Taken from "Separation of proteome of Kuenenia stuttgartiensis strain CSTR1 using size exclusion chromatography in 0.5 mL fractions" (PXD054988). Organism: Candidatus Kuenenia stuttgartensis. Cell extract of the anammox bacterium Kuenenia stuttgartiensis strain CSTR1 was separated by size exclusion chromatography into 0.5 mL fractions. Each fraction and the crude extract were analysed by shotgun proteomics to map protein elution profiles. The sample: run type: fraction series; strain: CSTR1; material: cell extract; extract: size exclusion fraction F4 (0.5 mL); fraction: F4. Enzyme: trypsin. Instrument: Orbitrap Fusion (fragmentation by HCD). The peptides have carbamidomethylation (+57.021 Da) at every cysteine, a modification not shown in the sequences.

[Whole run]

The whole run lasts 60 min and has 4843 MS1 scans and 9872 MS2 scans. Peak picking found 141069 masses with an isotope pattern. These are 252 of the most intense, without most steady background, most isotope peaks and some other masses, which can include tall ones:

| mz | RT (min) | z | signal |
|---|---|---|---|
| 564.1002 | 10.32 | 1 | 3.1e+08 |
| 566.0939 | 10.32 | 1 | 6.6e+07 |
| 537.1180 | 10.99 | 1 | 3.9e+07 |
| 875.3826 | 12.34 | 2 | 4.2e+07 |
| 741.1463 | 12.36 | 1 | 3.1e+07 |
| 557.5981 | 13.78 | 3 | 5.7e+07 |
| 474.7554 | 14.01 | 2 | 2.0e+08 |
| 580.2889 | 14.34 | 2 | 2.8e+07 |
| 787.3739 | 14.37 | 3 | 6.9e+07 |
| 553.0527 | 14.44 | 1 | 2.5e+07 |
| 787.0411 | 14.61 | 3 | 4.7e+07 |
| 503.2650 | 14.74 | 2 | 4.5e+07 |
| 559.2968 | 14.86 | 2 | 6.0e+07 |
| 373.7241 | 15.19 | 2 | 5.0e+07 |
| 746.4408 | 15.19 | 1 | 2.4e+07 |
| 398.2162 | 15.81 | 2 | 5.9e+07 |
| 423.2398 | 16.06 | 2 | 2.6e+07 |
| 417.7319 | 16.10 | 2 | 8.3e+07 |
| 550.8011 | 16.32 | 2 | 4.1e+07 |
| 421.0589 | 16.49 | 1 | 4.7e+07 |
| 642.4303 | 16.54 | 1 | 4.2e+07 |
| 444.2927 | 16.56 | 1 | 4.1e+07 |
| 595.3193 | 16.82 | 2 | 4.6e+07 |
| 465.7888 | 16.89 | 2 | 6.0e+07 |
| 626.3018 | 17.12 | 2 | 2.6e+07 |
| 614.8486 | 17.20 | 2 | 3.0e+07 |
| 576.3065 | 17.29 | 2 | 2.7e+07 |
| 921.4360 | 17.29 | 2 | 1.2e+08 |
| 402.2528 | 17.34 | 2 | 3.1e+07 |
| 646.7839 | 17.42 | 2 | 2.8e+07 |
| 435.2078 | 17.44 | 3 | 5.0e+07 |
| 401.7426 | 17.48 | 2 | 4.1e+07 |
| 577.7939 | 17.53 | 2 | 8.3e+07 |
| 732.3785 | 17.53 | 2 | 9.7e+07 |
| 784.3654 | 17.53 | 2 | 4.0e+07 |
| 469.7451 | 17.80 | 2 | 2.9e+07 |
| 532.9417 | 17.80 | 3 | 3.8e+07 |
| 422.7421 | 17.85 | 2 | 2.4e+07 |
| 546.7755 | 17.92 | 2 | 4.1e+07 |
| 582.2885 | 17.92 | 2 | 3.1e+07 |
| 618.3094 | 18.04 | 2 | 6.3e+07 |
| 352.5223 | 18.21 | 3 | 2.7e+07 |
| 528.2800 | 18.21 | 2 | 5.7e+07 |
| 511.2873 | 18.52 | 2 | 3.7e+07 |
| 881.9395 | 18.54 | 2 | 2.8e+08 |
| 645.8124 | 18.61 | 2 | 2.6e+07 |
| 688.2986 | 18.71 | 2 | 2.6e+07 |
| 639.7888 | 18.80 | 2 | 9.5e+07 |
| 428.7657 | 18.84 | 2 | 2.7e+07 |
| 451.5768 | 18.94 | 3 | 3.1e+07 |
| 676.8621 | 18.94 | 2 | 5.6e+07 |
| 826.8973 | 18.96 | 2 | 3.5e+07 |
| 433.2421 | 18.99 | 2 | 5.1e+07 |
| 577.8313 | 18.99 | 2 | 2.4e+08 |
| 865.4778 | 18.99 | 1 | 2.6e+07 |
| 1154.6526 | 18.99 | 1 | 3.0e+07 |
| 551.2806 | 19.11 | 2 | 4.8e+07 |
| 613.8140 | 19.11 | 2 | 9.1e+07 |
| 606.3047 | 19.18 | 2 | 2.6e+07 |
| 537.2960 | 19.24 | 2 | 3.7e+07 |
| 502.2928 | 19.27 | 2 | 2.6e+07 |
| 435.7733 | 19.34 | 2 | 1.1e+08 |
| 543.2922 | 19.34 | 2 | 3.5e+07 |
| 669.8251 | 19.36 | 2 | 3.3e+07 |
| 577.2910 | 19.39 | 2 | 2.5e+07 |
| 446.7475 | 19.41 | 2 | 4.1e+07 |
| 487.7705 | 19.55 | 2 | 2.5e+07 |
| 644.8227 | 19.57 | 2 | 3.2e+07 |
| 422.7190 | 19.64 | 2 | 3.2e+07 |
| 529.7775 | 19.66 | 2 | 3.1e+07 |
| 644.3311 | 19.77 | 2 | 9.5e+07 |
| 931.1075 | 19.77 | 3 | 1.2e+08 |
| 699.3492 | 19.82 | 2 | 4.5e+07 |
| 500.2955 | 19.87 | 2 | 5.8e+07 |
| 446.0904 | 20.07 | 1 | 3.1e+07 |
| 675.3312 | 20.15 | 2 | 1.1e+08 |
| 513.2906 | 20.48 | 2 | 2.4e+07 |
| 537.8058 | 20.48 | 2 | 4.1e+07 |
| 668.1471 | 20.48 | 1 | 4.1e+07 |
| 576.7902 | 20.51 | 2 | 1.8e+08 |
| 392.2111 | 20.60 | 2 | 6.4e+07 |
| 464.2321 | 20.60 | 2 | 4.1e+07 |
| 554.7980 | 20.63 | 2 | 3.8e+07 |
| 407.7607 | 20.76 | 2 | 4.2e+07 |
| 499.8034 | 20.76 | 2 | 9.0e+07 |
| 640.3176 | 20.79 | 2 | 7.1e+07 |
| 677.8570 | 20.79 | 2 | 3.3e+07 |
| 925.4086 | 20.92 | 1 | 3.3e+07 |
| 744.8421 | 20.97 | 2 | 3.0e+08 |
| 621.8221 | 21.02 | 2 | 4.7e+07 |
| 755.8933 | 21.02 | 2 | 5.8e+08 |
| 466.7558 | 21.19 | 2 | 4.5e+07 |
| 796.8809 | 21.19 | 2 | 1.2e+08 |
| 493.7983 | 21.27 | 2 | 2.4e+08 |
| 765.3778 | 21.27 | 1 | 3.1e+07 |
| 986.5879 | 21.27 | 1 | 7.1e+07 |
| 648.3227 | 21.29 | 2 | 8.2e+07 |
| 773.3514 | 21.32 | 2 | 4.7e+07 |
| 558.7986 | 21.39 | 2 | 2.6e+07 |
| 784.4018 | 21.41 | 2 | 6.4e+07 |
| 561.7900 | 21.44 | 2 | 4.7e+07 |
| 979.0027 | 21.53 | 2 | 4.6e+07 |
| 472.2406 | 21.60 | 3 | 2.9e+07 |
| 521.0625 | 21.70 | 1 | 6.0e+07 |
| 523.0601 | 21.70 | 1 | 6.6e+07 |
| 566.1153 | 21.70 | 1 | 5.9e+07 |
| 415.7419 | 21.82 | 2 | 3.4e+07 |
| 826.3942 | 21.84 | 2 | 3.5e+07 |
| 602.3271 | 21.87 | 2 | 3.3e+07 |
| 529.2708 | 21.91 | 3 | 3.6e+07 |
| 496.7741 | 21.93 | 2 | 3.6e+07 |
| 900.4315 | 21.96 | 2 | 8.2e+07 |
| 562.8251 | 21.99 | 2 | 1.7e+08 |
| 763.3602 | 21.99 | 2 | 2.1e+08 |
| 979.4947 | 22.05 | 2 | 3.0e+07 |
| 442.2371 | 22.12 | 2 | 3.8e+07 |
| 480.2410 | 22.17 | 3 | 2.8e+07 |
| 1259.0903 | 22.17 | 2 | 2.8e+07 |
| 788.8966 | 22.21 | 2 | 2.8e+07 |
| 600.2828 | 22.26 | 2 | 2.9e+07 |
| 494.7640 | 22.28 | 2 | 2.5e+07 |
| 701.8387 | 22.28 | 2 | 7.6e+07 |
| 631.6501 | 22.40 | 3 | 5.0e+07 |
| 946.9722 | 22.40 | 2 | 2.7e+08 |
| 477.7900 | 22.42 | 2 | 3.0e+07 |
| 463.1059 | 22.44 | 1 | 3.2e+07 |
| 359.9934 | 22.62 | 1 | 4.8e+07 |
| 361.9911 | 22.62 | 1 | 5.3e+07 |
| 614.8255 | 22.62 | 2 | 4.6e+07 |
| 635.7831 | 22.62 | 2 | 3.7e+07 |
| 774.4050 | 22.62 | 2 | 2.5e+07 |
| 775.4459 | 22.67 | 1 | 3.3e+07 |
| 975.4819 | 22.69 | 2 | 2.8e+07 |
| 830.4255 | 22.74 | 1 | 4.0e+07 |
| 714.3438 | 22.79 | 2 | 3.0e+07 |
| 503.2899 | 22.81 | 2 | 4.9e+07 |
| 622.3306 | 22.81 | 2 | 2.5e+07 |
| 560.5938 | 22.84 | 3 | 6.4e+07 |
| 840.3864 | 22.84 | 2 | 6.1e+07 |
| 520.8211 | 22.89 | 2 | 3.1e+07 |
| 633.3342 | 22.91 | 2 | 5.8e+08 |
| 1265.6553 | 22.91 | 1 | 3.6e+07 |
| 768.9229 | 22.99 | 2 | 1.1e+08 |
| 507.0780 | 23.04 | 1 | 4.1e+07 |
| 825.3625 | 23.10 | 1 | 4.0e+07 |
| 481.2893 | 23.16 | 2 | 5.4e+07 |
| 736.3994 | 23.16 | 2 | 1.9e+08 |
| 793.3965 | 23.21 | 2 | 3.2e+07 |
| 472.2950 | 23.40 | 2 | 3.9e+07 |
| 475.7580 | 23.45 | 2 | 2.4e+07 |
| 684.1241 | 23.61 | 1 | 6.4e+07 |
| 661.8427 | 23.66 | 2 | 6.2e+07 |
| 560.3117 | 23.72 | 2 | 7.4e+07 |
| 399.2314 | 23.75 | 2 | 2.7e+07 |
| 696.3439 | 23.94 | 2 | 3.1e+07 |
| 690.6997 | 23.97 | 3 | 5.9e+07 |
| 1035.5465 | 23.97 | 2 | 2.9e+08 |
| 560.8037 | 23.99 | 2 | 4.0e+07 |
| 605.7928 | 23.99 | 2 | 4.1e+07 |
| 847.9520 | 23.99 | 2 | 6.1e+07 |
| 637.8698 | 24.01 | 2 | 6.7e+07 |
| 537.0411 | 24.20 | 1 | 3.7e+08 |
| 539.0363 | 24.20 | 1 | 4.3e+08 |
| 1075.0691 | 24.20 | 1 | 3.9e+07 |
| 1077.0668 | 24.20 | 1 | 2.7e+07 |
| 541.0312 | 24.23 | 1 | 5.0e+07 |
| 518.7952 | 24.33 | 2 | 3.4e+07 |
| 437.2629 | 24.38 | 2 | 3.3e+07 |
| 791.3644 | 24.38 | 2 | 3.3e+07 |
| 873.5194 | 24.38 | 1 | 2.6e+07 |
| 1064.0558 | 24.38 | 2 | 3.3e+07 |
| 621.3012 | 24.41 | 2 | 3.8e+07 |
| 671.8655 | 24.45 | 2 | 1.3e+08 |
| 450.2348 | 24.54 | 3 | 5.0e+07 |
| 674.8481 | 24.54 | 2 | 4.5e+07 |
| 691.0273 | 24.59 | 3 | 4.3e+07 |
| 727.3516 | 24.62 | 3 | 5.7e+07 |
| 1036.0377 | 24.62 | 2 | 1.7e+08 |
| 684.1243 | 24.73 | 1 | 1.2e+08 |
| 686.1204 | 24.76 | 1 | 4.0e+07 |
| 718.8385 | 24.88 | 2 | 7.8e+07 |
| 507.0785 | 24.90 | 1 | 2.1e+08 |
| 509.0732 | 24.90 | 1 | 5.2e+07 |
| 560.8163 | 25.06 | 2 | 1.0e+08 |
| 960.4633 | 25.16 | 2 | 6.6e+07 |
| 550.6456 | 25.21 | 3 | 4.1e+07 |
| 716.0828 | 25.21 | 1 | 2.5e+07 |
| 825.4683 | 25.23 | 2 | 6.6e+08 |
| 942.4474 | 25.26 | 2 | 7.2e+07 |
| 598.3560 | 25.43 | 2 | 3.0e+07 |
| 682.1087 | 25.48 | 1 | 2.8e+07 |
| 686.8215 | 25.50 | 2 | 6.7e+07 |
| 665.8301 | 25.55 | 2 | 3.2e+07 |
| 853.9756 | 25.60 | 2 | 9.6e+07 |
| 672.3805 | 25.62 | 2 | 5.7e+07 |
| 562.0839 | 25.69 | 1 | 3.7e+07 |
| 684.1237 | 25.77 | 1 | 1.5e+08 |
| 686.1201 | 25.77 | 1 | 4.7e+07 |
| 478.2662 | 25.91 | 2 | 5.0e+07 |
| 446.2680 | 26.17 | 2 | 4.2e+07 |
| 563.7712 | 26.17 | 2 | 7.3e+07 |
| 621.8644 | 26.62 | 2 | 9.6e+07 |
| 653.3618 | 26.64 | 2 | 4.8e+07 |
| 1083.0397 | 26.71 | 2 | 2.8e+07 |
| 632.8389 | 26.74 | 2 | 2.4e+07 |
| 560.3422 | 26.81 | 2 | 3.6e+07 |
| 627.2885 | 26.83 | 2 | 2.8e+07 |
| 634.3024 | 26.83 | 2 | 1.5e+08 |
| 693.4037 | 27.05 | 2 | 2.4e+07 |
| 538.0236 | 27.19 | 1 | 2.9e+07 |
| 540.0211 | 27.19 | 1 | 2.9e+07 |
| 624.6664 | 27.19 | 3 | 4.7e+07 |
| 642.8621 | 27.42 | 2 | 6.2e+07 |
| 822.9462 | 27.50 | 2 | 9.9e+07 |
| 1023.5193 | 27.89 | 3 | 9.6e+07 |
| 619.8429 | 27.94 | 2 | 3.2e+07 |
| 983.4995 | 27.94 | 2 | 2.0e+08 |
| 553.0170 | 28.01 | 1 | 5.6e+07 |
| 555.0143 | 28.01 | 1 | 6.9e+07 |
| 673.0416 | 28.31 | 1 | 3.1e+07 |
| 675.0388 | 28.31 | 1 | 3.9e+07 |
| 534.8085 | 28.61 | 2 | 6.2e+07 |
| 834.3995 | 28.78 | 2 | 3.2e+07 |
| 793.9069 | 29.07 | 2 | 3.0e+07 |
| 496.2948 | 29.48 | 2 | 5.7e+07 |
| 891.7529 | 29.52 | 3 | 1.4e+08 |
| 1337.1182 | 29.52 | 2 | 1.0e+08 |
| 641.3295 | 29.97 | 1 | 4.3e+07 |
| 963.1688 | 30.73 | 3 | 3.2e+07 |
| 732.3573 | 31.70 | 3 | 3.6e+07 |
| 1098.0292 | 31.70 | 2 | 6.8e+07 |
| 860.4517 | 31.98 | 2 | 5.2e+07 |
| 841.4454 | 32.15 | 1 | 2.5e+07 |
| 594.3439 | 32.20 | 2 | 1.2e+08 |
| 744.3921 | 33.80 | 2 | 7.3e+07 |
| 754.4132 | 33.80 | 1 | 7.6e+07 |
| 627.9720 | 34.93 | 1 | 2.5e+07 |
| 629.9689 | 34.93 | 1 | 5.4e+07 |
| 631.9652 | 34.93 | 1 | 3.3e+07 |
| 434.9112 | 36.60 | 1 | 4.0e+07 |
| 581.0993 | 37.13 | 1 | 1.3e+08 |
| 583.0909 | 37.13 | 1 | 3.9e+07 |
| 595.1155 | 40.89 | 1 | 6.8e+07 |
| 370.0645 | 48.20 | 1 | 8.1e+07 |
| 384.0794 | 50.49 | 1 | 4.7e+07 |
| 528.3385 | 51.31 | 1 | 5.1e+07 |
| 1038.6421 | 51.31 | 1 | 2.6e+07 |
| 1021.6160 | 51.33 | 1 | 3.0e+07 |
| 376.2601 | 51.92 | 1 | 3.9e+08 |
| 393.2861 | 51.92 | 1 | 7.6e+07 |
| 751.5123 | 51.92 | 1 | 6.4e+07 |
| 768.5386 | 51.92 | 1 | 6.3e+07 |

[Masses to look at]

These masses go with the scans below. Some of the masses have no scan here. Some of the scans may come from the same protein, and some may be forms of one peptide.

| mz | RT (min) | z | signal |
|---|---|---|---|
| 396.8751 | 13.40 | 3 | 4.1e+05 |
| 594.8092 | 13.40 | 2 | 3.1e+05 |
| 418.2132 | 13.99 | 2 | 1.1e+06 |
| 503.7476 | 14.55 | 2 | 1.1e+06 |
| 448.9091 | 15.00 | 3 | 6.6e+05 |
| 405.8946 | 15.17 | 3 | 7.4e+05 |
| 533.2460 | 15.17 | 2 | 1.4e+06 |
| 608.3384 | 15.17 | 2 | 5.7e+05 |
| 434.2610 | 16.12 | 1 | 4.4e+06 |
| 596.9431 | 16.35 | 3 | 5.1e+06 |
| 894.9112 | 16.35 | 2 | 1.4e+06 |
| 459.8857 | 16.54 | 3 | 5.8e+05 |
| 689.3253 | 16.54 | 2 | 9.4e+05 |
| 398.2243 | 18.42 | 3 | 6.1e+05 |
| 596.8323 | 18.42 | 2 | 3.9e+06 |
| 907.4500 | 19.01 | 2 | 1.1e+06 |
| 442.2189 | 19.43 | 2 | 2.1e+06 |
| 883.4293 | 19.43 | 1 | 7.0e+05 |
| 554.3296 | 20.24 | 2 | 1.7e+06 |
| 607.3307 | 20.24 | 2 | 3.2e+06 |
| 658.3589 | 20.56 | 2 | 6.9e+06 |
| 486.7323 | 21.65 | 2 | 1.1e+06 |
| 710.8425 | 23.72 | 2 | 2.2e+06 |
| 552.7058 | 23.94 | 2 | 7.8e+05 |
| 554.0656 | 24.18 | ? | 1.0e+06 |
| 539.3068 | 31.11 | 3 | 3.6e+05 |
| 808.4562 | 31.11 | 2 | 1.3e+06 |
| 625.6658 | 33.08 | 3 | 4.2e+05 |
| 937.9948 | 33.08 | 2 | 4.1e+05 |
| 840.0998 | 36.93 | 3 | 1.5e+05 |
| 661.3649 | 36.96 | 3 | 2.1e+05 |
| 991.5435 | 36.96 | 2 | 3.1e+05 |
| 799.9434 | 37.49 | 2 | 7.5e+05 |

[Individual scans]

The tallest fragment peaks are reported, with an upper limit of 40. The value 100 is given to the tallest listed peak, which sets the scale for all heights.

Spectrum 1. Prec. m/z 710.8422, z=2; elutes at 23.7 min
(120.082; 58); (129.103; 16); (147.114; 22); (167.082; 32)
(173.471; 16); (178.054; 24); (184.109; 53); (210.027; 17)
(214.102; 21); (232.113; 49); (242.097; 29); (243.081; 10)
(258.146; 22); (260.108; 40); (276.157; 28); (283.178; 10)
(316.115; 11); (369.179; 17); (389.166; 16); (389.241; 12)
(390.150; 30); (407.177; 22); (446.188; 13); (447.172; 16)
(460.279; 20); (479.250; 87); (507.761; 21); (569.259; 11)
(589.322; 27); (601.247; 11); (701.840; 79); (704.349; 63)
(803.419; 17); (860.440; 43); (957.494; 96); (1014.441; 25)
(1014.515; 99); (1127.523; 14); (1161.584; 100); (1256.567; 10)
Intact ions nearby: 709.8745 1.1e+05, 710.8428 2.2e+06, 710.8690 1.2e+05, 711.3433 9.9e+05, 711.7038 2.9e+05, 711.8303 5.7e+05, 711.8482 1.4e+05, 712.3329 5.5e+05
Top candidate: QMFGPGVDEAIEK 0.99
Source protein: Nitrite oxidoreductase subunit B (narH, Q1PZD5, Kuenenia stuttgartiensis)
Peak assignments:
m/z 120.082: immonium F
m/z 129.103: y1-H2O
m/z 147.114: y1
m/z 232.113: a2
m/z 242.097: b2-H2O
m/z 243.081: b2-NH3
m/z 258.146: y2-H2O
m/z 260.108: b2
m/z 276.157: y2
m/z 316.115: internal DEA
m/z 369.179: internal PGVD
m/z 389.166: b3-H2O
m/z 389.241: y3
m/z 390.150: b3-NH3
m/z 407.177: b3
m/z 446.188: b4-H2O
m/z 447.172: b4-NH3
m/z 460.279: y4
m/z 479.250: y9²⁺
m/z 507.761: y10²⁺
m/z 569.259: internal PGVDEA
m/z 589.322: y5
m/z 601.247: b6-NH3
m/z 701.840: prec-H2O²⁺
m/z 704.349: y6
m/z 803.419: y7
m/z 860.440: y8
m/z 957.494: y9
m/z 1014.441: b10-H2O
m/z 1014.515: y10
m/z 1127.523: b11-H2O
m/z 1161.584: y11
m/z 1256.567: b12-H2O

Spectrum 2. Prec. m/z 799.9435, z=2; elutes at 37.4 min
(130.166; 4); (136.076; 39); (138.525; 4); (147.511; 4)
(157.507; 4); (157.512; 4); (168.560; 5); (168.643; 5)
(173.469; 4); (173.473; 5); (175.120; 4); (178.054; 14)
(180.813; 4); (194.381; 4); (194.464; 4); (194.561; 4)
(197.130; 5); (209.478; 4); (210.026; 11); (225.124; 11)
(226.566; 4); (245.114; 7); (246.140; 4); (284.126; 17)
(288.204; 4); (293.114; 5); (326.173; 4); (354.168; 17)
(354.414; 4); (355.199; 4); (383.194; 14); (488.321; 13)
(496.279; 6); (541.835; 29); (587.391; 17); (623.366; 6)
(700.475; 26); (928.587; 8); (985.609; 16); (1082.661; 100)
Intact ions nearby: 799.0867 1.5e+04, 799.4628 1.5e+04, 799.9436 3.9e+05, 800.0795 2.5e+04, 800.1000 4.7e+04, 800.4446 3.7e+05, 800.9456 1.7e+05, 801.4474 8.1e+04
Top candidate: (pyro)-QLEYPGEVIVTVIR 0.99
Source protein: Ribonuclease Y (rny, Q1PVG9, Kuenenia stuttgartiensis)
Peak assignments:
m/z 136.076: immonium Y
m/z 175.120: y1
m/z 197.130: a2
m/z 225.124: b2
m/z 284.126: internal PGE
m/z 288.204: y2
m/z 293.114: internal EY
m/z 326.173: a3
m/z 354.168: b3
m/z 383.194: internal PGEV
m/z 488.321: y4
m/z 496.279: internal PGEVI
m/z 541.835: y10²⁺
m/z 587.391: y5
m/z 623.366: y11²⁺
m/z 700.475: y6
m/z 928.587: y8
m/z 985.609: y9
m/z 1082.661: y10

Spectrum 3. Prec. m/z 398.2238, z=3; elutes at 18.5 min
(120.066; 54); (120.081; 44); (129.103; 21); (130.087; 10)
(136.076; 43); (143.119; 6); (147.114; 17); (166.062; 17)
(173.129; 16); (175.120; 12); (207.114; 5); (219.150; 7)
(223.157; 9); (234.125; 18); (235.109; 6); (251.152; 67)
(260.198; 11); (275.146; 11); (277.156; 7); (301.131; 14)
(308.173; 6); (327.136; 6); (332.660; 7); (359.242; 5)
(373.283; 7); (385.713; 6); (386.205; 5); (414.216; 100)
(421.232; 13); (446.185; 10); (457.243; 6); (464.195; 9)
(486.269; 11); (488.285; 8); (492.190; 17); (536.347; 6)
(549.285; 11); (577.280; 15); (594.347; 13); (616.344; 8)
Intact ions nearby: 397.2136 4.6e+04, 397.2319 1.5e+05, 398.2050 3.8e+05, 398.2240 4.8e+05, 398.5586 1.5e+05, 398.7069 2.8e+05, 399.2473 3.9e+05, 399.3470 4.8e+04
Top candidate: KQEAEAYLIK 0.99
Source protein: SPFH domain / Band 7 family protein (KsCSTR_06150, Q1PZW6, Kuenenia stuttgartiensis)
Peak assignments:
m/z 120.081: b2-H2O²⁺
m/z 129.103: y1-H2O
m/z 130.087: y1-NH3
m/z 136.076: immonium Y
m/z 147.114: y1
m/z 260.198: y2
m/z 373.283: y3
m/z 386.205: b3
m/z 457.243: b4
m/z 536.347: y4

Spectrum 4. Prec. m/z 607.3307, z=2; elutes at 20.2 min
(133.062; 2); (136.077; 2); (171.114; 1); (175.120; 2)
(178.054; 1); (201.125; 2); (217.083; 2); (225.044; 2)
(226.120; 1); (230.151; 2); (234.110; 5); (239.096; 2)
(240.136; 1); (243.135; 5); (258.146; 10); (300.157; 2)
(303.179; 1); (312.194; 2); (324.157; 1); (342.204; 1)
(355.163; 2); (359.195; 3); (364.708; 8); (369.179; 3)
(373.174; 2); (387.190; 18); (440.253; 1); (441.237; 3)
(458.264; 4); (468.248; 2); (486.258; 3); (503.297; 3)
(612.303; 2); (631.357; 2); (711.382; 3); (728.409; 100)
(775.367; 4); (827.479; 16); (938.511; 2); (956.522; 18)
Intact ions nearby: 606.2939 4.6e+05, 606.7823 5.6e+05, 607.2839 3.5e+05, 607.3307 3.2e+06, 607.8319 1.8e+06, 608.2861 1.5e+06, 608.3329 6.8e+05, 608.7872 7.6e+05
Top candidate: SGIEVPQSIQR 0.99
Source protein: SPFH domain / Band 7 family protein (KsCSTR_06150, Q1PZW6, Kuenenia stuttgartiensis)
Peak assignments:
m/z 171.114: internal GI
m/z 175.120: y1
m/z 201.125: internal SI
m/z 226.120: internal PQ
m/z 230.151: a3
m/z 240.136: b3-H2O
m/z 243.135: internal IE
m/z 258.146: b3
m/z 300.157: internal GIE
m/z 303.179: y2
m/z 342.204: internal IEV
m/z 359.195: a4
m/z 364.708: y6²⁺
m/z 369.179: b4-H2O
m/z 387.190: b4
m/z 458.264: a5
m/z 468.248: b5-H2O
m/z 486.258: b5
m/z 503.297: y4
m/z 631.357: y5
m/z 711.382: y6-NH3
m/z 728.409: y6
m/z 827.479: y7
m/z 938.511: y8-H2O
m/z 956.522: y8

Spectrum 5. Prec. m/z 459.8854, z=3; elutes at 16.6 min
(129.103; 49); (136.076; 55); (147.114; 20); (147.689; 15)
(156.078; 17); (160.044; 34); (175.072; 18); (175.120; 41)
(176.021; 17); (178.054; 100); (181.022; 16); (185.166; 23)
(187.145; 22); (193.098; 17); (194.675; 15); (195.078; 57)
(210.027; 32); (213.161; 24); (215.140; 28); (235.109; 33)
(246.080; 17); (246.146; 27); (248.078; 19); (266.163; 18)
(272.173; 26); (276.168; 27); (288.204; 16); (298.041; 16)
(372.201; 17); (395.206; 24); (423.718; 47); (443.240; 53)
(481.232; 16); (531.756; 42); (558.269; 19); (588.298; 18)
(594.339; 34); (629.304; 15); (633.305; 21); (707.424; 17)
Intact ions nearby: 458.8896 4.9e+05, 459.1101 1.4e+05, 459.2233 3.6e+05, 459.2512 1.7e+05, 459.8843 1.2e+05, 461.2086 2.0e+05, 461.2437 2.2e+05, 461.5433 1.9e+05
Top candidate: DSLTDGRPMETR 0.99
Source protein: Nitrite oxidoreductase subunit B (narH, Q1PZD5, Kuenenia stuttgartiensis)
Peak assignments:
m/z 175.072: a2
m/z 175.120: y1
m/z 276.168: y2
m/z 395.206: y6²⁺
m/z 423.718: y7²⁺
m/z 481.232: y8²⁺
m/z 531.756: y9²⁺
m/z 588.298: y10²⁺
m/z 633.305: y5

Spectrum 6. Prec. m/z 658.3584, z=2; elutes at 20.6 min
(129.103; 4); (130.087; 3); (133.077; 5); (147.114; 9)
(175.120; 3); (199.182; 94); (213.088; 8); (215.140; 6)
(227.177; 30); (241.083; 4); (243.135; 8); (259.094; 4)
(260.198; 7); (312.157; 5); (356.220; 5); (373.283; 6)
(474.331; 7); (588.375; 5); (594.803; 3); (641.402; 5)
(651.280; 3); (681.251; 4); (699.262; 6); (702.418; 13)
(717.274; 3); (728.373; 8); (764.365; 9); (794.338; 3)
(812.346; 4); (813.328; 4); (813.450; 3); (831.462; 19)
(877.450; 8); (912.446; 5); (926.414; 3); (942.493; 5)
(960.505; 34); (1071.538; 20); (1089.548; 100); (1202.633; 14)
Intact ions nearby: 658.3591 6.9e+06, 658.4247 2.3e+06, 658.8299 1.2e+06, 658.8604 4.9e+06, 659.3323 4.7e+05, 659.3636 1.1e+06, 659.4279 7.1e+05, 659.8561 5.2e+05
Top candidate: IIEEENNTLLK 0.99
Source protein: Ribonuclease Y (rny, Q1PVG9, Kuenenia stuttgartiensis)
Peak assignments:
m/z 129.103: y1-H2O
m/z 130.087: y1-NH3
m/z 147.114: y1
m/z 199.182: a2
m/z 215.140: internal TL
m/z 227.177: b2
m/z 241.083: internal EE-H2O
m/z 243.135: internal IE
m/z 259.094: internal EE
m/z 260.198: y2
m/z 356.220: b3
m/z 373.283: y3
m/z 474.331: y4
m/z 588.375: y5
m/z 702.418: y6
m/z 813.450: y7-H2O
m/z 831.462: y7
m/z 926.414: b8-NH3
m/z 942.493: y8-H2O
m/z 960.505: y8
m/z 1071.538: y9-H2O
m/z 1089.548: y9
m/z 1202.633: y10

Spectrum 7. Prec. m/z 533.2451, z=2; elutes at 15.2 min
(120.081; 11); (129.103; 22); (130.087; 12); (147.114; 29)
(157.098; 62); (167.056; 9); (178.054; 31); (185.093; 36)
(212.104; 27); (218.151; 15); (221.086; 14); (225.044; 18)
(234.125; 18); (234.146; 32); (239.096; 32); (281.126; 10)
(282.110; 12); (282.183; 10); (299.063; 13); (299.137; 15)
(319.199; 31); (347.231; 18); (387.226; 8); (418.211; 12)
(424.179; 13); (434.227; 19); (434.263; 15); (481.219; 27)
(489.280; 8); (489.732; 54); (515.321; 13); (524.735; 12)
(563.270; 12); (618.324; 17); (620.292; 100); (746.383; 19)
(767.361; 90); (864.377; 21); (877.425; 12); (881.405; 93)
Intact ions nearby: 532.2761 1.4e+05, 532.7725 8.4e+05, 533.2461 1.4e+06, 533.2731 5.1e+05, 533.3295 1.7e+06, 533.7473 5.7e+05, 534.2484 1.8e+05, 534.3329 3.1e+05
Top candidate: SPNFGEDTAK 0.99
Source protein: Nitrite oxidoreductase subunit B (narH, Q1PZD5, Kuenenia stuttgartiensis)
Peak assignments:
m/z 120.081: immonium F
m/z 129.103: y1-H2O
m/z 130.087: y1-NH3
m/z 147.114: y1
m/z 157.098: a2
m/z 185.093: b2
m/z 212.104: internal PN
m/z 218.151: y2
m/z 281.126: b3-H2O
m/z 282.110: b3-NH3
m/z 299.137: b3
m/z 319.199: y3
m/z 434.227: y4
m/z 481.219: y9-NH3²⁺
m/z 489.732: y9²⁺
m/z 524.735: prec-NH3²⁺
m/z 563.270: y5
m/z 620.292: y6
m/z 767.361: y7
m/z 864.377: y8-NH3
m/z 881.405: y8

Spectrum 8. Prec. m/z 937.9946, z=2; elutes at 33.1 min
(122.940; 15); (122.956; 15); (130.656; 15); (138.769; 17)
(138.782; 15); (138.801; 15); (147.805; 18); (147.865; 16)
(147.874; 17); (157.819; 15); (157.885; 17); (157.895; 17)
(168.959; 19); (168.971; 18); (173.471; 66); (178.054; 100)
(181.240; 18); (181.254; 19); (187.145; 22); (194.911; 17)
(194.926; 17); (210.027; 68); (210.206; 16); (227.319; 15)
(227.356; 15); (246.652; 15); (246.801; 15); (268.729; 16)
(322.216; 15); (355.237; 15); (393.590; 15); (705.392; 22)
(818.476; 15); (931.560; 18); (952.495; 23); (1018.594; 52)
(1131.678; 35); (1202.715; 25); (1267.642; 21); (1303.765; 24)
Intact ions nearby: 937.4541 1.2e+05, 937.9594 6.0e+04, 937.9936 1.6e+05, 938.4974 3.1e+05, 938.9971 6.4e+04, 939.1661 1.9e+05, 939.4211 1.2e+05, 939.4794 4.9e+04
Top candidate: ENAEQTALSLITTSIQR 0.90
Source protein: Ribonuclease Y (rny, Q1PVG9, Kuenenia stuttgartiensis)
Peak assignments:
m/z 705.392: y6
m/z 818.476: y7
m/z 931.560: y8
m/z 1018.594: y9
m/z 1131.678: y10
m/z 1202.715: y11
m/z 1303.765: y12

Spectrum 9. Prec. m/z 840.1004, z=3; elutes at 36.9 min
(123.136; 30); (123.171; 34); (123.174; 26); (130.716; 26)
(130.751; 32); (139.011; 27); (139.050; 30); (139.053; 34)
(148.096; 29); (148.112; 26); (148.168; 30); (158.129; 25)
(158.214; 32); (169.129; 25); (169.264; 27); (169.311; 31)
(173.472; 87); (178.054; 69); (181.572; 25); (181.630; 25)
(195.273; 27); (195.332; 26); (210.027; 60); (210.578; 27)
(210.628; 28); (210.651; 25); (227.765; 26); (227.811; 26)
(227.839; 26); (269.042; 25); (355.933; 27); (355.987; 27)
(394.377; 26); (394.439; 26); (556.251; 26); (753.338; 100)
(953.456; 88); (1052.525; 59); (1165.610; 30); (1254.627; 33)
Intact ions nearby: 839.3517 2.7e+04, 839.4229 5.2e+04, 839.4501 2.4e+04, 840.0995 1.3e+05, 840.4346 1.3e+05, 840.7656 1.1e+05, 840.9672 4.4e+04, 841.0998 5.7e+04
Top candidate: ATGIDVIVDDTPGVIVLSGFDCVR 0.60
Source protein: Ribonuclease Y (rny, Q1PVG9, Kuenenia stuttgartiensis), if the peptide is right
Peak assignments:
m/z 753.338: y6
m/z 953.456: y8
m/z 1052.525: y9
m/z 1165.610: y10
m/z 1254.627: b13

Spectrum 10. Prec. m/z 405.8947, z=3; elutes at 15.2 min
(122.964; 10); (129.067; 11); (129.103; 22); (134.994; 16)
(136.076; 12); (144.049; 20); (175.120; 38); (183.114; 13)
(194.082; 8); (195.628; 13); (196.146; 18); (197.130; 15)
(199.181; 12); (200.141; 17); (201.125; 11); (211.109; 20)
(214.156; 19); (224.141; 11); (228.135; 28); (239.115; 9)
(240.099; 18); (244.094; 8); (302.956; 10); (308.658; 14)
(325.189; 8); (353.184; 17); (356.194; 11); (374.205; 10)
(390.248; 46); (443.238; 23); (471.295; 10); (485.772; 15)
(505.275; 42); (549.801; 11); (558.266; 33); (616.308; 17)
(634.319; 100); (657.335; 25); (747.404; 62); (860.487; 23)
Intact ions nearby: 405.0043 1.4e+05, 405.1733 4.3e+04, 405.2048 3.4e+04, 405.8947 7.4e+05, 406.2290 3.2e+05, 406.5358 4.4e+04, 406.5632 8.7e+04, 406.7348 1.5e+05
Top candidate: VQQLIEDSKR 0.99
Source protein: Ribonuclease Y (rny, Q1PVG9, Kuenenia stuttgartiensis)
Peak assignments:
m/z 175.120: y1
m/z 195.628: y3²⁺
m/z 200.141: a2
m/z 211.109: b2-NH3
m/z 228.135: b2
m/z 308.658: y5-H2O²⁺
m/z 356.194: b3
m/z 374.205: y6²⁺
m/z 390.248: y3
m/z 485.772: y8-H2O²⁺
m/z 505.275: y4
m/z 549.801: y9-H2O²⁺
m/z 616.308: y5-H2O
m/z 634.319: y5
m/z 747.404: y6
m/z 860.487: y7

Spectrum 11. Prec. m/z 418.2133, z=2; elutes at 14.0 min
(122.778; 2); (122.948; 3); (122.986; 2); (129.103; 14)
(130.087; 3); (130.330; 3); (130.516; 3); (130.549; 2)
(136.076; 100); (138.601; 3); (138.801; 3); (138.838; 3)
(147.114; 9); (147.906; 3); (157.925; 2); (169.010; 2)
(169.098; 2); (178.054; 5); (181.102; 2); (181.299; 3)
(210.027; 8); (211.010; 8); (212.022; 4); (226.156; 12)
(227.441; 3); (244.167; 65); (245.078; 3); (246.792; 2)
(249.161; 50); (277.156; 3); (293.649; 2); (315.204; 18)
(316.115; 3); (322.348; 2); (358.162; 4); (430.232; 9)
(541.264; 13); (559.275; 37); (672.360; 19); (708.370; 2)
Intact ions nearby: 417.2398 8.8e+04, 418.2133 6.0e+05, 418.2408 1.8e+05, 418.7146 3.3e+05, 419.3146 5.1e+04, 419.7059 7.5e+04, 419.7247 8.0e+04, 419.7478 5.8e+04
Top candidate: YIEDAPK 0.99
Source protein: SPFH domain / Band 7 family protein (KsCSTR_06150, Q1PZW6, Kuenenia stuttgartiensis)
Peak assignments:
m/z 129.103: y1-H2O
m/z 130.087: y1-NH3
m/z 136.076: immonium Y
m/z 147.114: y1
m/z 169.098: internal AP
m/z 226.156: y2-H2O
m/z 244.167: y2
m/z 245.078: internal ED
m/z 249.161: a2
m/z 277.156: b2
m/z 315.204: y3
m/z 316.115: internal EDA
m/z 358.162: internal IED
m/z 430.232: y4
m/z 541.264: y5-H2O
m/z 559.275: y5
m/z 672.360: y6

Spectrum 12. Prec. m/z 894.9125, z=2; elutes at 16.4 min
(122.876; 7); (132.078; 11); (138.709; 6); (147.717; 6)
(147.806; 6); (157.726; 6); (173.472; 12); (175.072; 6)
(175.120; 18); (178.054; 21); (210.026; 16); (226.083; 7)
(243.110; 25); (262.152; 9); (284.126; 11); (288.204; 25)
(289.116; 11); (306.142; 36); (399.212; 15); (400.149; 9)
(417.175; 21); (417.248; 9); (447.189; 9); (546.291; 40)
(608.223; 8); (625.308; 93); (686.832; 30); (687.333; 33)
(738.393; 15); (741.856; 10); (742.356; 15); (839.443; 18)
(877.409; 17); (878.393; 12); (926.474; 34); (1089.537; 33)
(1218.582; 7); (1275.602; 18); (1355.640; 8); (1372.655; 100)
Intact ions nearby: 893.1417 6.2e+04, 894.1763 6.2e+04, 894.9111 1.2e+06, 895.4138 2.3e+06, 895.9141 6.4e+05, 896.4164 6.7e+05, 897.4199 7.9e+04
Top candidate: SSNQPGEYSTLPEHSR 0.99
Source protein: Nitrite oxidoreductase subunit B (narH, Q1PZD5, Kuenenia stuttgartiensis)
Peak assignments:
m/z 175.072: b2
m/z 175.120: y1
m/z 243.110: internal NQ
m/z 262.152: y2
m/z 284.126: internal PGE
m/z 289.116: b3
m/z 399.212: y3
m/z 400.149: b4-NH3
m/z 417.175: b4
m/z 447.189: internal PGEY
m/z 625.308: y5
m/z 686.832: y12²⁺
m/z 687.333: y12²⁺+i
m/z 738.393: y6
m/z 741.856: y13-H2O²⁺
m/z 742.356: y13-H2O²⁺+i
m/z 839.443: y7
m/z 926.474: y8
m/z 1089.537: y9
m/z 1218.582: y10
m/z 1275.602: y11
m/z 1355.640: y12-NH3
m/z 1372.655: y12

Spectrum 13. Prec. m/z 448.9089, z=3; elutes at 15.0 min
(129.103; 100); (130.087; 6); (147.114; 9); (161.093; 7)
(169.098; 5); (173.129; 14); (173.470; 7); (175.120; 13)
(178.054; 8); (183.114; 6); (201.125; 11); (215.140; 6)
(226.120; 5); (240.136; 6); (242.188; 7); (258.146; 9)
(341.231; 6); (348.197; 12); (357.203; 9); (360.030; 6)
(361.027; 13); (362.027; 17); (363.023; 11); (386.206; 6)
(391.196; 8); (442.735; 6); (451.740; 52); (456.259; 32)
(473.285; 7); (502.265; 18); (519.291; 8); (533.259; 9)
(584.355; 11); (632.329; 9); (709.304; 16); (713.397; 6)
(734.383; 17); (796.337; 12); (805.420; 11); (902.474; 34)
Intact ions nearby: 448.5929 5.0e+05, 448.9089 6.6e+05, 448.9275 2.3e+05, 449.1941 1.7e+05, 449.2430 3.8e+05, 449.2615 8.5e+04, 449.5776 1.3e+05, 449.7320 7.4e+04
Top candidate: RLADKEVEEQK 0.99
Source protein: SPFH domain / Band 7 family protein (KsCSTR_06150, Q1PZW6, Kuenenia stuttgartiensis)
Peak assignments:
m/z 129.103: y1-H2O
m/z 130.087: y1-NH3
m/z 147.114: y1
m/z 258.146: y2-NH3
m/z 341.231: b3
m/z 348.197: b6-H2O²⁺
m/z 357.203: b6²⁺
m/z 386.206: y3-H2O
m/z 456.259: b4
m/z 533.259: y4
m/z 584.355: b5
m/z 632.329: y5
m/z 713.397: b6
Apparently also in the isolation window: IKVTPASQKTDR [z=3] - y1 175.120, b2 242.188, y3 391.196, y4 519.291, y6 734.383, y7 805.420, y8 902.474

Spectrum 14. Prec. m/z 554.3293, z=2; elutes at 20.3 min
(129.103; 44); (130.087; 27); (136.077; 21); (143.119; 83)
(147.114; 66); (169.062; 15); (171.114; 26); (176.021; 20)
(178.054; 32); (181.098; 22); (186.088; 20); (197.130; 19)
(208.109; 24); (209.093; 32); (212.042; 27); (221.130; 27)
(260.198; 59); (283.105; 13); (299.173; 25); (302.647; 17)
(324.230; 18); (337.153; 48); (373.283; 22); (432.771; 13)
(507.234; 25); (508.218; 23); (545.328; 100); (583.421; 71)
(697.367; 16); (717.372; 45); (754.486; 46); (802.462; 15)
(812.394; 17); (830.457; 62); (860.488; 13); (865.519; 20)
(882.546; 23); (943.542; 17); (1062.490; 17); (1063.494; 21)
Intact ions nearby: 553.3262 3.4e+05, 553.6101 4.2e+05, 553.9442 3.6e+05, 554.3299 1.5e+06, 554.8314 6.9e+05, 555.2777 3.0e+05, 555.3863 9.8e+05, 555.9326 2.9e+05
Top candidate: QPQGNPLIIK 0.99
Source protein: SPFH domain / Band 7 family protein (KsCSTR_06150, Q1PZW6, Kuenenia stuttgartiensis)
Peak assignments:
m/z 129.103: y1-H2O
m/z 130.087: y1-NH3
m/z 147.114: y1
m/z 186.088: internal QG
m/z 208.109: b2-H2O
m/z 209.093: b2-NH3
m/z 260.198: y2
m/z 324.230: internal PLI
m/z 337.153: b3-NH3
m/z 373.283: y3
m/z 507.234: b5-H2O
m/z 508.218: b5-NH3
m/z 545.328: prec-H2O²⁺
m/z 583.421: y5
m/z 717.372: b7-H2O
m/z 754.486: y7
m/z 830.457: b8-H2O
m/z 865.519: y8-NH3
m/z 882.546: y8
m/z 943.542: b9-H2O
Apparently also in the isolation window: GLQLGQSYDGHNIEK [z=3] - b2 171.114, b3 299.173, y6 697.367, y7 812.394, y9 1062.490

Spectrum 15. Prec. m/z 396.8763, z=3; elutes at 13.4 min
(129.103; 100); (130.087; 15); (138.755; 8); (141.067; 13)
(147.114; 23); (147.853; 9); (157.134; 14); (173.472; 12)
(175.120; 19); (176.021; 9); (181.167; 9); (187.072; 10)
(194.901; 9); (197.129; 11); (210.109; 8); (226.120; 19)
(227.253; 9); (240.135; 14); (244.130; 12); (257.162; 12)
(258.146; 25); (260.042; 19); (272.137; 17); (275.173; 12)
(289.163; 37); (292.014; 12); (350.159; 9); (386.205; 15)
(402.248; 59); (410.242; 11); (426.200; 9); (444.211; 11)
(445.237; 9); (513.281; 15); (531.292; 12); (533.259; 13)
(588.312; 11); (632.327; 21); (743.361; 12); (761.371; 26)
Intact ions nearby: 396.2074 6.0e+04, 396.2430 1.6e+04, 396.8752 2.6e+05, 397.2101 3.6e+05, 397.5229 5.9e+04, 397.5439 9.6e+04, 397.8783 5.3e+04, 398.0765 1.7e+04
Relative to scan 13, this peptide measures about 156.10 Da lighter. Recurring here: that scan's y1, y4 and y5.
Top candidate: LADKEVEEQK 0.99
Source protein: SPFH domain / Band 7 family protein (KsCSTR_06150, Q1PZW6, Kuenenia stuttgartiensis)
Peak assignments:
m/z 129.103: y1-H2O
m/z 130.087: y1-NH3
m/z 147.114: y1
m/z 157.134: a2
m/z 257.162: y2-H2O
m/z 258.146: y2-NH3
m/z 275.173: y2
m/z 386.205: y3-H2O
m/z 410.242: b4-H2O
m/z 444.211: internal ADKE
m/z 445.237: y7²⁺
m/z 533.259: y4
m/z 632.327: y5
m/z 743.361: y6-H2O
m/z 761.371: y6

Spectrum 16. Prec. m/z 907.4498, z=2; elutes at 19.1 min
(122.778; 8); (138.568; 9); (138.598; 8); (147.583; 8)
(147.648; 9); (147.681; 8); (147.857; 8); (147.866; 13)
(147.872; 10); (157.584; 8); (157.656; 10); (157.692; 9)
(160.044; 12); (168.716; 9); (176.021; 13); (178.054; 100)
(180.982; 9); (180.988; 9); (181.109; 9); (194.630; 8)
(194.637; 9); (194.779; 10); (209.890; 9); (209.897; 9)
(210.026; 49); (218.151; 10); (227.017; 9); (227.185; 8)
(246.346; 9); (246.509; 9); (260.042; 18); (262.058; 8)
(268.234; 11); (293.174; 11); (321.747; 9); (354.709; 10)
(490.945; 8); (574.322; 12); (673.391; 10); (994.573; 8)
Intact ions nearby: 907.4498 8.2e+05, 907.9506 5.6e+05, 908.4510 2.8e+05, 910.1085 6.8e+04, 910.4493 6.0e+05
Top candidate: ATGSESEGTHAIVGADLAK 0.30; or ATGSESEGTHALVGADLAK 0.30
These differ only by I and L, which have the same mass.
Source protein: Ribonuclease Y (rny, Q1PVG9, Kuenenia stuttgartiensis), if the peptide is right
Peak assignments, assuming the first:
m/z 218.151: y2
m/z 574.322: y6
m/z 673.391: y7
m/z 994.573: y10

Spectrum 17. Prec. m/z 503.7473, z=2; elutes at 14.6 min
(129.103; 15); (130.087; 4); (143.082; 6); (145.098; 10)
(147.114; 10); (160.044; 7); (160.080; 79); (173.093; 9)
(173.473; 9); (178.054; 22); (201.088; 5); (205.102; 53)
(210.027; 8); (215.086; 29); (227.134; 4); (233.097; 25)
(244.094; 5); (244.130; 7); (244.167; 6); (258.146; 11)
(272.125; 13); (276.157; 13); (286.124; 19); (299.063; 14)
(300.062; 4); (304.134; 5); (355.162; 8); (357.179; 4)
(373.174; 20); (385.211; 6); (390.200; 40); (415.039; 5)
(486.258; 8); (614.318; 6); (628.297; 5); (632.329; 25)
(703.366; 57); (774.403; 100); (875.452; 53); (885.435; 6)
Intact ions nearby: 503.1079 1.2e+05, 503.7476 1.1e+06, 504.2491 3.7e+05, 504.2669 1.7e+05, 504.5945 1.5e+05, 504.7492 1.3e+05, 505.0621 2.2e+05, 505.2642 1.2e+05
Top candidate: MTAAEINEK 0.99
Source protein: SPFH domain / Band 7 family protein (KsCSTR_06150, Q1PZW6, Kuenenia stuttgartiensis)
Peak assignments:
m/z 129.103: y1-H2O
m/z 130.087: y1-NH3
m/z 143.082: internal AA
m/z 145.098: internal TA-CO
m/z 147.114: y1
m/z 173.093: internal TA
m/z 201.088: internal AE
m/z 205.102: a2
m/z 215.086: b2-H2O
m/z 233.097: b2
m/z 244.094: internal NE
m/z 244.130: internal TAA
m/z 258.146: y2-H2O
m/z 272.125: internal AAE
m/z 276.157: y2
m/z 286.124: b3-H2O
m/z 304.134: b3
m/z 357.179: internal EIN
m/z 373.174: y3-NH3
m/z 385.211: internal AAEI
m/z 390.200: y3
m/z 486.258: y4-NH3
m/z 614.318: y5-H2O
m/z 632.329: y5
m/z 703.366: y6
m/z 774.403: y7
m/z 875.452: y8

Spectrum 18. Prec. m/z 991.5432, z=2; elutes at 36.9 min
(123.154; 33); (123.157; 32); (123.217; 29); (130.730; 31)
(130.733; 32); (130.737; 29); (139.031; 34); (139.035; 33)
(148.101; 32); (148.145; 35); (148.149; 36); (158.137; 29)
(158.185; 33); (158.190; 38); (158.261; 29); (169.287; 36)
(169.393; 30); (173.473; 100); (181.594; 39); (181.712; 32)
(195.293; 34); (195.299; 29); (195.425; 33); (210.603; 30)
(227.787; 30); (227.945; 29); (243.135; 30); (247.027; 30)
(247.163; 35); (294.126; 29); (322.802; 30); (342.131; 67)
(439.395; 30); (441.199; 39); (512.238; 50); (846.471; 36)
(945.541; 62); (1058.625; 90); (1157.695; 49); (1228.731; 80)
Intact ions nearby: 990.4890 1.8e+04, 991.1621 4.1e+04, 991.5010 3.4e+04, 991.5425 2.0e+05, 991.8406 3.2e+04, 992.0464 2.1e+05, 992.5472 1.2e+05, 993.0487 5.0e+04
Top candidate: ELAPDEVAVIVNNLTGSIK 0.90
Source protein: SPFH domain / Band 7 family protein (KsCSTR_06150, Q1PZW6, Kuenenia stuttgartiensis)
Peak assignments:
m/z 243.135: b2
m/z 342.131: internal PDE
m/z 441.199: internal PDEV
m/z 512.238: internal PDEVA
m/z 846.471: y8
m/z 945.541: y9
m/z 1058.625: y10
m/z 1157.695: y11
m/z 1228.731: y12

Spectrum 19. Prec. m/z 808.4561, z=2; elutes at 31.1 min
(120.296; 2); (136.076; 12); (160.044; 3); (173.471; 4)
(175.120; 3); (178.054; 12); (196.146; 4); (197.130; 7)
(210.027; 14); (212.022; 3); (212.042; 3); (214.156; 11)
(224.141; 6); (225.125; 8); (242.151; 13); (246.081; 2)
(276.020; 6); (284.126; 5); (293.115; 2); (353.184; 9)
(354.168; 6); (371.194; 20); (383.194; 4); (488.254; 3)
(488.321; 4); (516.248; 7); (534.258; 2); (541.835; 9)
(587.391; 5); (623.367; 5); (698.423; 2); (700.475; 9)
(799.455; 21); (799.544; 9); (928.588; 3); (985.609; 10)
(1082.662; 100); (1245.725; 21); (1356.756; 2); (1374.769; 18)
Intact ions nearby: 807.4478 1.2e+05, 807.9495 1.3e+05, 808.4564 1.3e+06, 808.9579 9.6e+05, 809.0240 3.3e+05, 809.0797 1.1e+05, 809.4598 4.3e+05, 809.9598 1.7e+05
Against scan 2, this peptide measures about 17.03 Da heavier. Recurring here: scan 2's y4, y5, y6, y8, y9, y10, y10²⁺ and y11²⁺. Moved by the same mass: that scan's b2 to 242.151, b3 to 371.194.
Top candidate: QLEYPGEVIVTVIR 0.99
Source protein: Ribonuclease Y (rny, Q1PVG9, Kuenenia stuttgartiensis)
Peak assignments:
m/z 136.076: immonium Y
m/z 175.120: y1
m/z 214.156: a2
m/z 224.141: b2-H2O
m/z 225.125: b2-NH3
m/z 242.151: b2
m/z 284.126: internal PGE
m/z 293.115: internal EY
m/z 353.184: b3-H2O
m/z 354.168: b3-NH3
m/z 371.194: b3
m/z 383.194: internal PGEV
m/z 488.321: y4
m/z 516.248: b4-H2O
m/z 534.258: b4
m/z 541.835: y10²⁺
m/z 587.391: y5
m/z 623.367: y11²⁺
m/z 700.475: y6
m/z 799.455: prec-H2O²⁺
m/z 799.544: y7
m/z 928.588: y8
m/z 985.609: y9
m/z 1082.662: y10
m/z 1245.725: y11
m/z 1356.756: y12-H2O
m/z 1374.769: y12

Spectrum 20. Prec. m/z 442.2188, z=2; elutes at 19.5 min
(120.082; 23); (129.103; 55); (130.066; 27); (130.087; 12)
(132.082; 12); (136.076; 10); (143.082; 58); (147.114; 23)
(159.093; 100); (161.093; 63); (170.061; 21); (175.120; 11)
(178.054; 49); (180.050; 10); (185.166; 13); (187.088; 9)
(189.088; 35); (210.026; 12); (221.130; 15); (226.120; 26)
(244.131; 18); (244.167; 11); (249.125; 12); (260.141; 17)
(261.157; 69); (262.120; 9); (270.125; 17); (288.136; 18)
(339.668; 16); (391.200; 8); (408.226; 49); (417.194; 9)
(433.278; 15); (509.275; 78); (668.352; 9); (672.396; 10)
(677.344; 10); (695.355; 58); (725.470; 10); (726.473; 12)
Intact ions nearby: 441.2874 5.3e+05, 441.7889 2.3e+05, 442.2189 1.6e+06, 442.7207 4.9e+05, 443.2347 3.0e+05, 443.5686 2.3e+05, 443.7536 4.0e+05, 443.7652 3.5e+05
Top candidate: STWTFNK 0.99
Source protein: Nitrite oxidoreductase subunit B (narH, Q1PZD5, Kuenenia stuttgartiensis)
Peak assignments:
m/z 120.082: immonium F
m/z 129.103: y1-H2O
m/z 130.087: y1-NH3
m/z 147.114: y1
m/z 159.093: immonium W
m/z 161.093: a2
m/z 189.088: b2
m/z 221.130: internal TF-CO
m/z 244.131: y2-NH3
m/z 249.125: internal TF
m/z 260.141: internal TW-CO
m/z 261.157: y2
m/z 262.120: internal FN
m/z 270.125: internal TW-H2O
m/z 288.136: internal TW
m/z 339.668: y5-NH3²⁺
m/z 391.200: y3-NH3
m/z 408.226: y3
m/z 509.275: y4
m/z 677.344: y5-H2O
m/z 695.355: y5

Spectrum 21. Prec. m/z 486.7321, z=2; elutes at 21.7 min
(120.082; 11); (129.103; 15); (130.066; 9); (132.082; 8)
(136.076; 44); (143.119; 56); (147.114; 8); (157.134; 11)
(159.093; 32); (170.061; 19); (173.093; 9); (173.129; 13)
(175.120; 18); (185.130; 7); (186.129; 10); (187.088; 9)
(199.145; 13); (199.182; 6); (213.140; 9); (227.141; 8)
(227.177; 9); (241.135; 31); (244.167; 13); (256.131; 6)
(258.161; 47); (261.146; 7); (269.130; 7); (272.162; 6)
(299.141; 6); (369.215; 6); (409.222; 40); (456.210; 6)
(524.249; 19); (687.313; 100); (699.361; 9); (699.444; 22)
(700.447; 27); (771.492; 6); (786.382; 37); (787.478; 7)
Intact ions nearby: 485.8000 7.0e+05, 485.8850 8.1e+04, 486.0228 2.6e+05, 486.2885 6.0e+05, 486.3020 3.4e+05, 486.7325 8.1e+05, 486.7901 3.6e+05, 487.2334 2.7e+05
Top candidate: WVYDYAR 0.99
Source protein: SPFH domain / Band 7 family protein (KsCSTR_06150, Q1PZW6, Kuenenia stuttgartiensis)
Peak assignments:
m/z 136.076: immonium Y
m/z 159.093: immonium W
m/z 175.120: y1
m/z 258.161: a2
m/z 409.222: y3
m/z 524.249: y4
m/z 687.313: y5
m/z 786.382: y6

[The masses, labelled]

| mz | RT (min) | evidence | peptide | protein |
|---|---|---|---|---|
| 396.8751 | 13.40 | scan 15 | LADKEVEEQK | SPFH domain / Band 7 family protein (Q1PZW6) |
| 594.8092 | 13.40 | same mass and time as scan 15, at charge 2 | LADKEVEEQK | SPFH domain / Band 7 family protein (Q1PZW6) |
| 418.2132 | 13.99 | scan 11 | YIEDAPK | SPFH domain / Band 7 family protein (Q1PZW6) |
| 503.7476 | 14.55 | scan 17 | MTAAEINEK | SPFH domain / Band 7 family protein (Q1PZW6) |
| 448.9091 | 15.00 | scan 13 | RLADKEVEEQK | SPFH domain / Band 7 family protein (Q1PZW6) |
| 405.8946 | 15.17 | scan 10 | VQQLIEDSKR | rny |
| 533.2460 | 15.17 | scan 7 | SPNFGEDTAK | narH |
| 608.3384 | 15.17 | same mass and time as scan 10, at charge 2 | VQQLIEDSKR | rny |
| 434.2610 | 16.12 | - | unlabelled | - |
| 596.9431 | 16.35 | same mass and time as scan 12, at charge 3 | SSNQPGEYSTLPEHSR | narH |
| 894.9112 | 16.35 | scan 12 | SSNQPGEYSTLPEHSR | narH |
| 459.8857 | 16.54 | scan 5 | DSLTDGRPMETR | narH |
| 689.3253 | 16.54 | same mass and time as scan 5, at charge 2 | DSLTDGRPMETR | narH |
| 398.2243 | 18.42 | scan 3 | KQEAEAYLIK | SPFH domain / Band 7 family protein (Q1PZW6) |
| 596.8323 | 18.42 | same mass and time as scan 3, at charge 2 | KQEAEAYLIK | SPFH domain / Band 7 family protein (Q1PZW6) |
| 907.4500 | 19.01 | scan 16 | ATGSESEGTHAIVGADLAK (only a guess) | rny, if the peptide is right |
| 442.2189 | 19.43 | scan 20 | STWTFNK | narH |
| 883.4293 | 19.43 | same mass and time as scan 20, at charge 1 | STWTFNK | narH |
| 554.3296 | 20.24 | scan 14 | QPQGNPLIIK | SPFH domain / Band 7 family protein (Q1PZW6) |
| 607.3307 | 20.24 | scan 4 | SGIEVPQSIQR | SPFH domain / Band 7 family protein (Q1PZW6) |
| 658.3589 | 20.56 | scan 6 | IIEEENNTLLK | rny |
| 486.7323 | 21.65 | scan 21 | WVYDYAR | SPFH domain / Band 7 family protein (Q1PZW6) |
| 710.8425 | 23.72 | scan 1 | QMFGPGVDEAIEK | narH |
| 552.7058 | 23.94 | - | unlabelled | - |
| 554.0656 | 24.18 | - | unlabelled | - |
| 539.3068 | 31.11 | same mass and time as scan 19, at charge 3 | QLEYPGEVIVTVIR | rny |
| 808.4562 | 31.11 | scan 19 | QLEYPGEVIVTVIR | rny |
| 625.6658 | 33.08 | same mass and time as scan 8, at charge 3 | ENAEQTALSLITTSIQR | rny |
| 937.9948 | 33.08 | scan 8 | ENAEQTALSLITTSIQR | rny |
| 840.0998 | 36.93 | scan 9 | ATGIDVIVDDTPGVIVLSGFDCVR (uncertain) | rny, if the peptide is right |
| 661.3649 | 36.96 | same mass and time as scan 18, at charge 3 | ELAPDEVAVIVNNLTGSIK | SPFH domain / Band 7 family protein (Q1PZW6) |
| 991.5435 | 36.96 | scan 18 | ELAPDEVAVIVNNLTGSIK | SPFH domain / Band 7 family protein (Q1PZW6) |
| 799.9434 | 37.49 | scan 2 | (pyro)-QLEYPGEVIVTVIR | rny |

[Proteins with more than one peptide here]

- Scans 1, 5, 7, 12 and 20: 5 peptides of Nitrite oxidoreductase subunit B (narH, Q1PZD5, Kuenenia stuttgartiensis). These scans cover residues 47-53, 141-166, 246-257 and 318-330 of its 410 residues.
- Scans 2, 6, 8, 10 and 19: 4 peptides of Ribonuclease Y (rny, Q1PVG9, Kuenenia stuttgartiensis). These scans cover residues 38-47, 134-144, 182-198 and 496-509 of its 518 residues. Scans 9 and 16 may belong here too.
- Scans 3, 4, 11, 13, 14, 15, 17, 18 and 21: 9 peptides of SPFH domain / Band 7 family protein (KsCSTR_06150, Q1PZW6, Kuenenia stuttgartiensis). These scans cover residues 42-60, 89-107, 146-152, 217-227, 274-283, 350-360 and 363-369 of its 394 residues.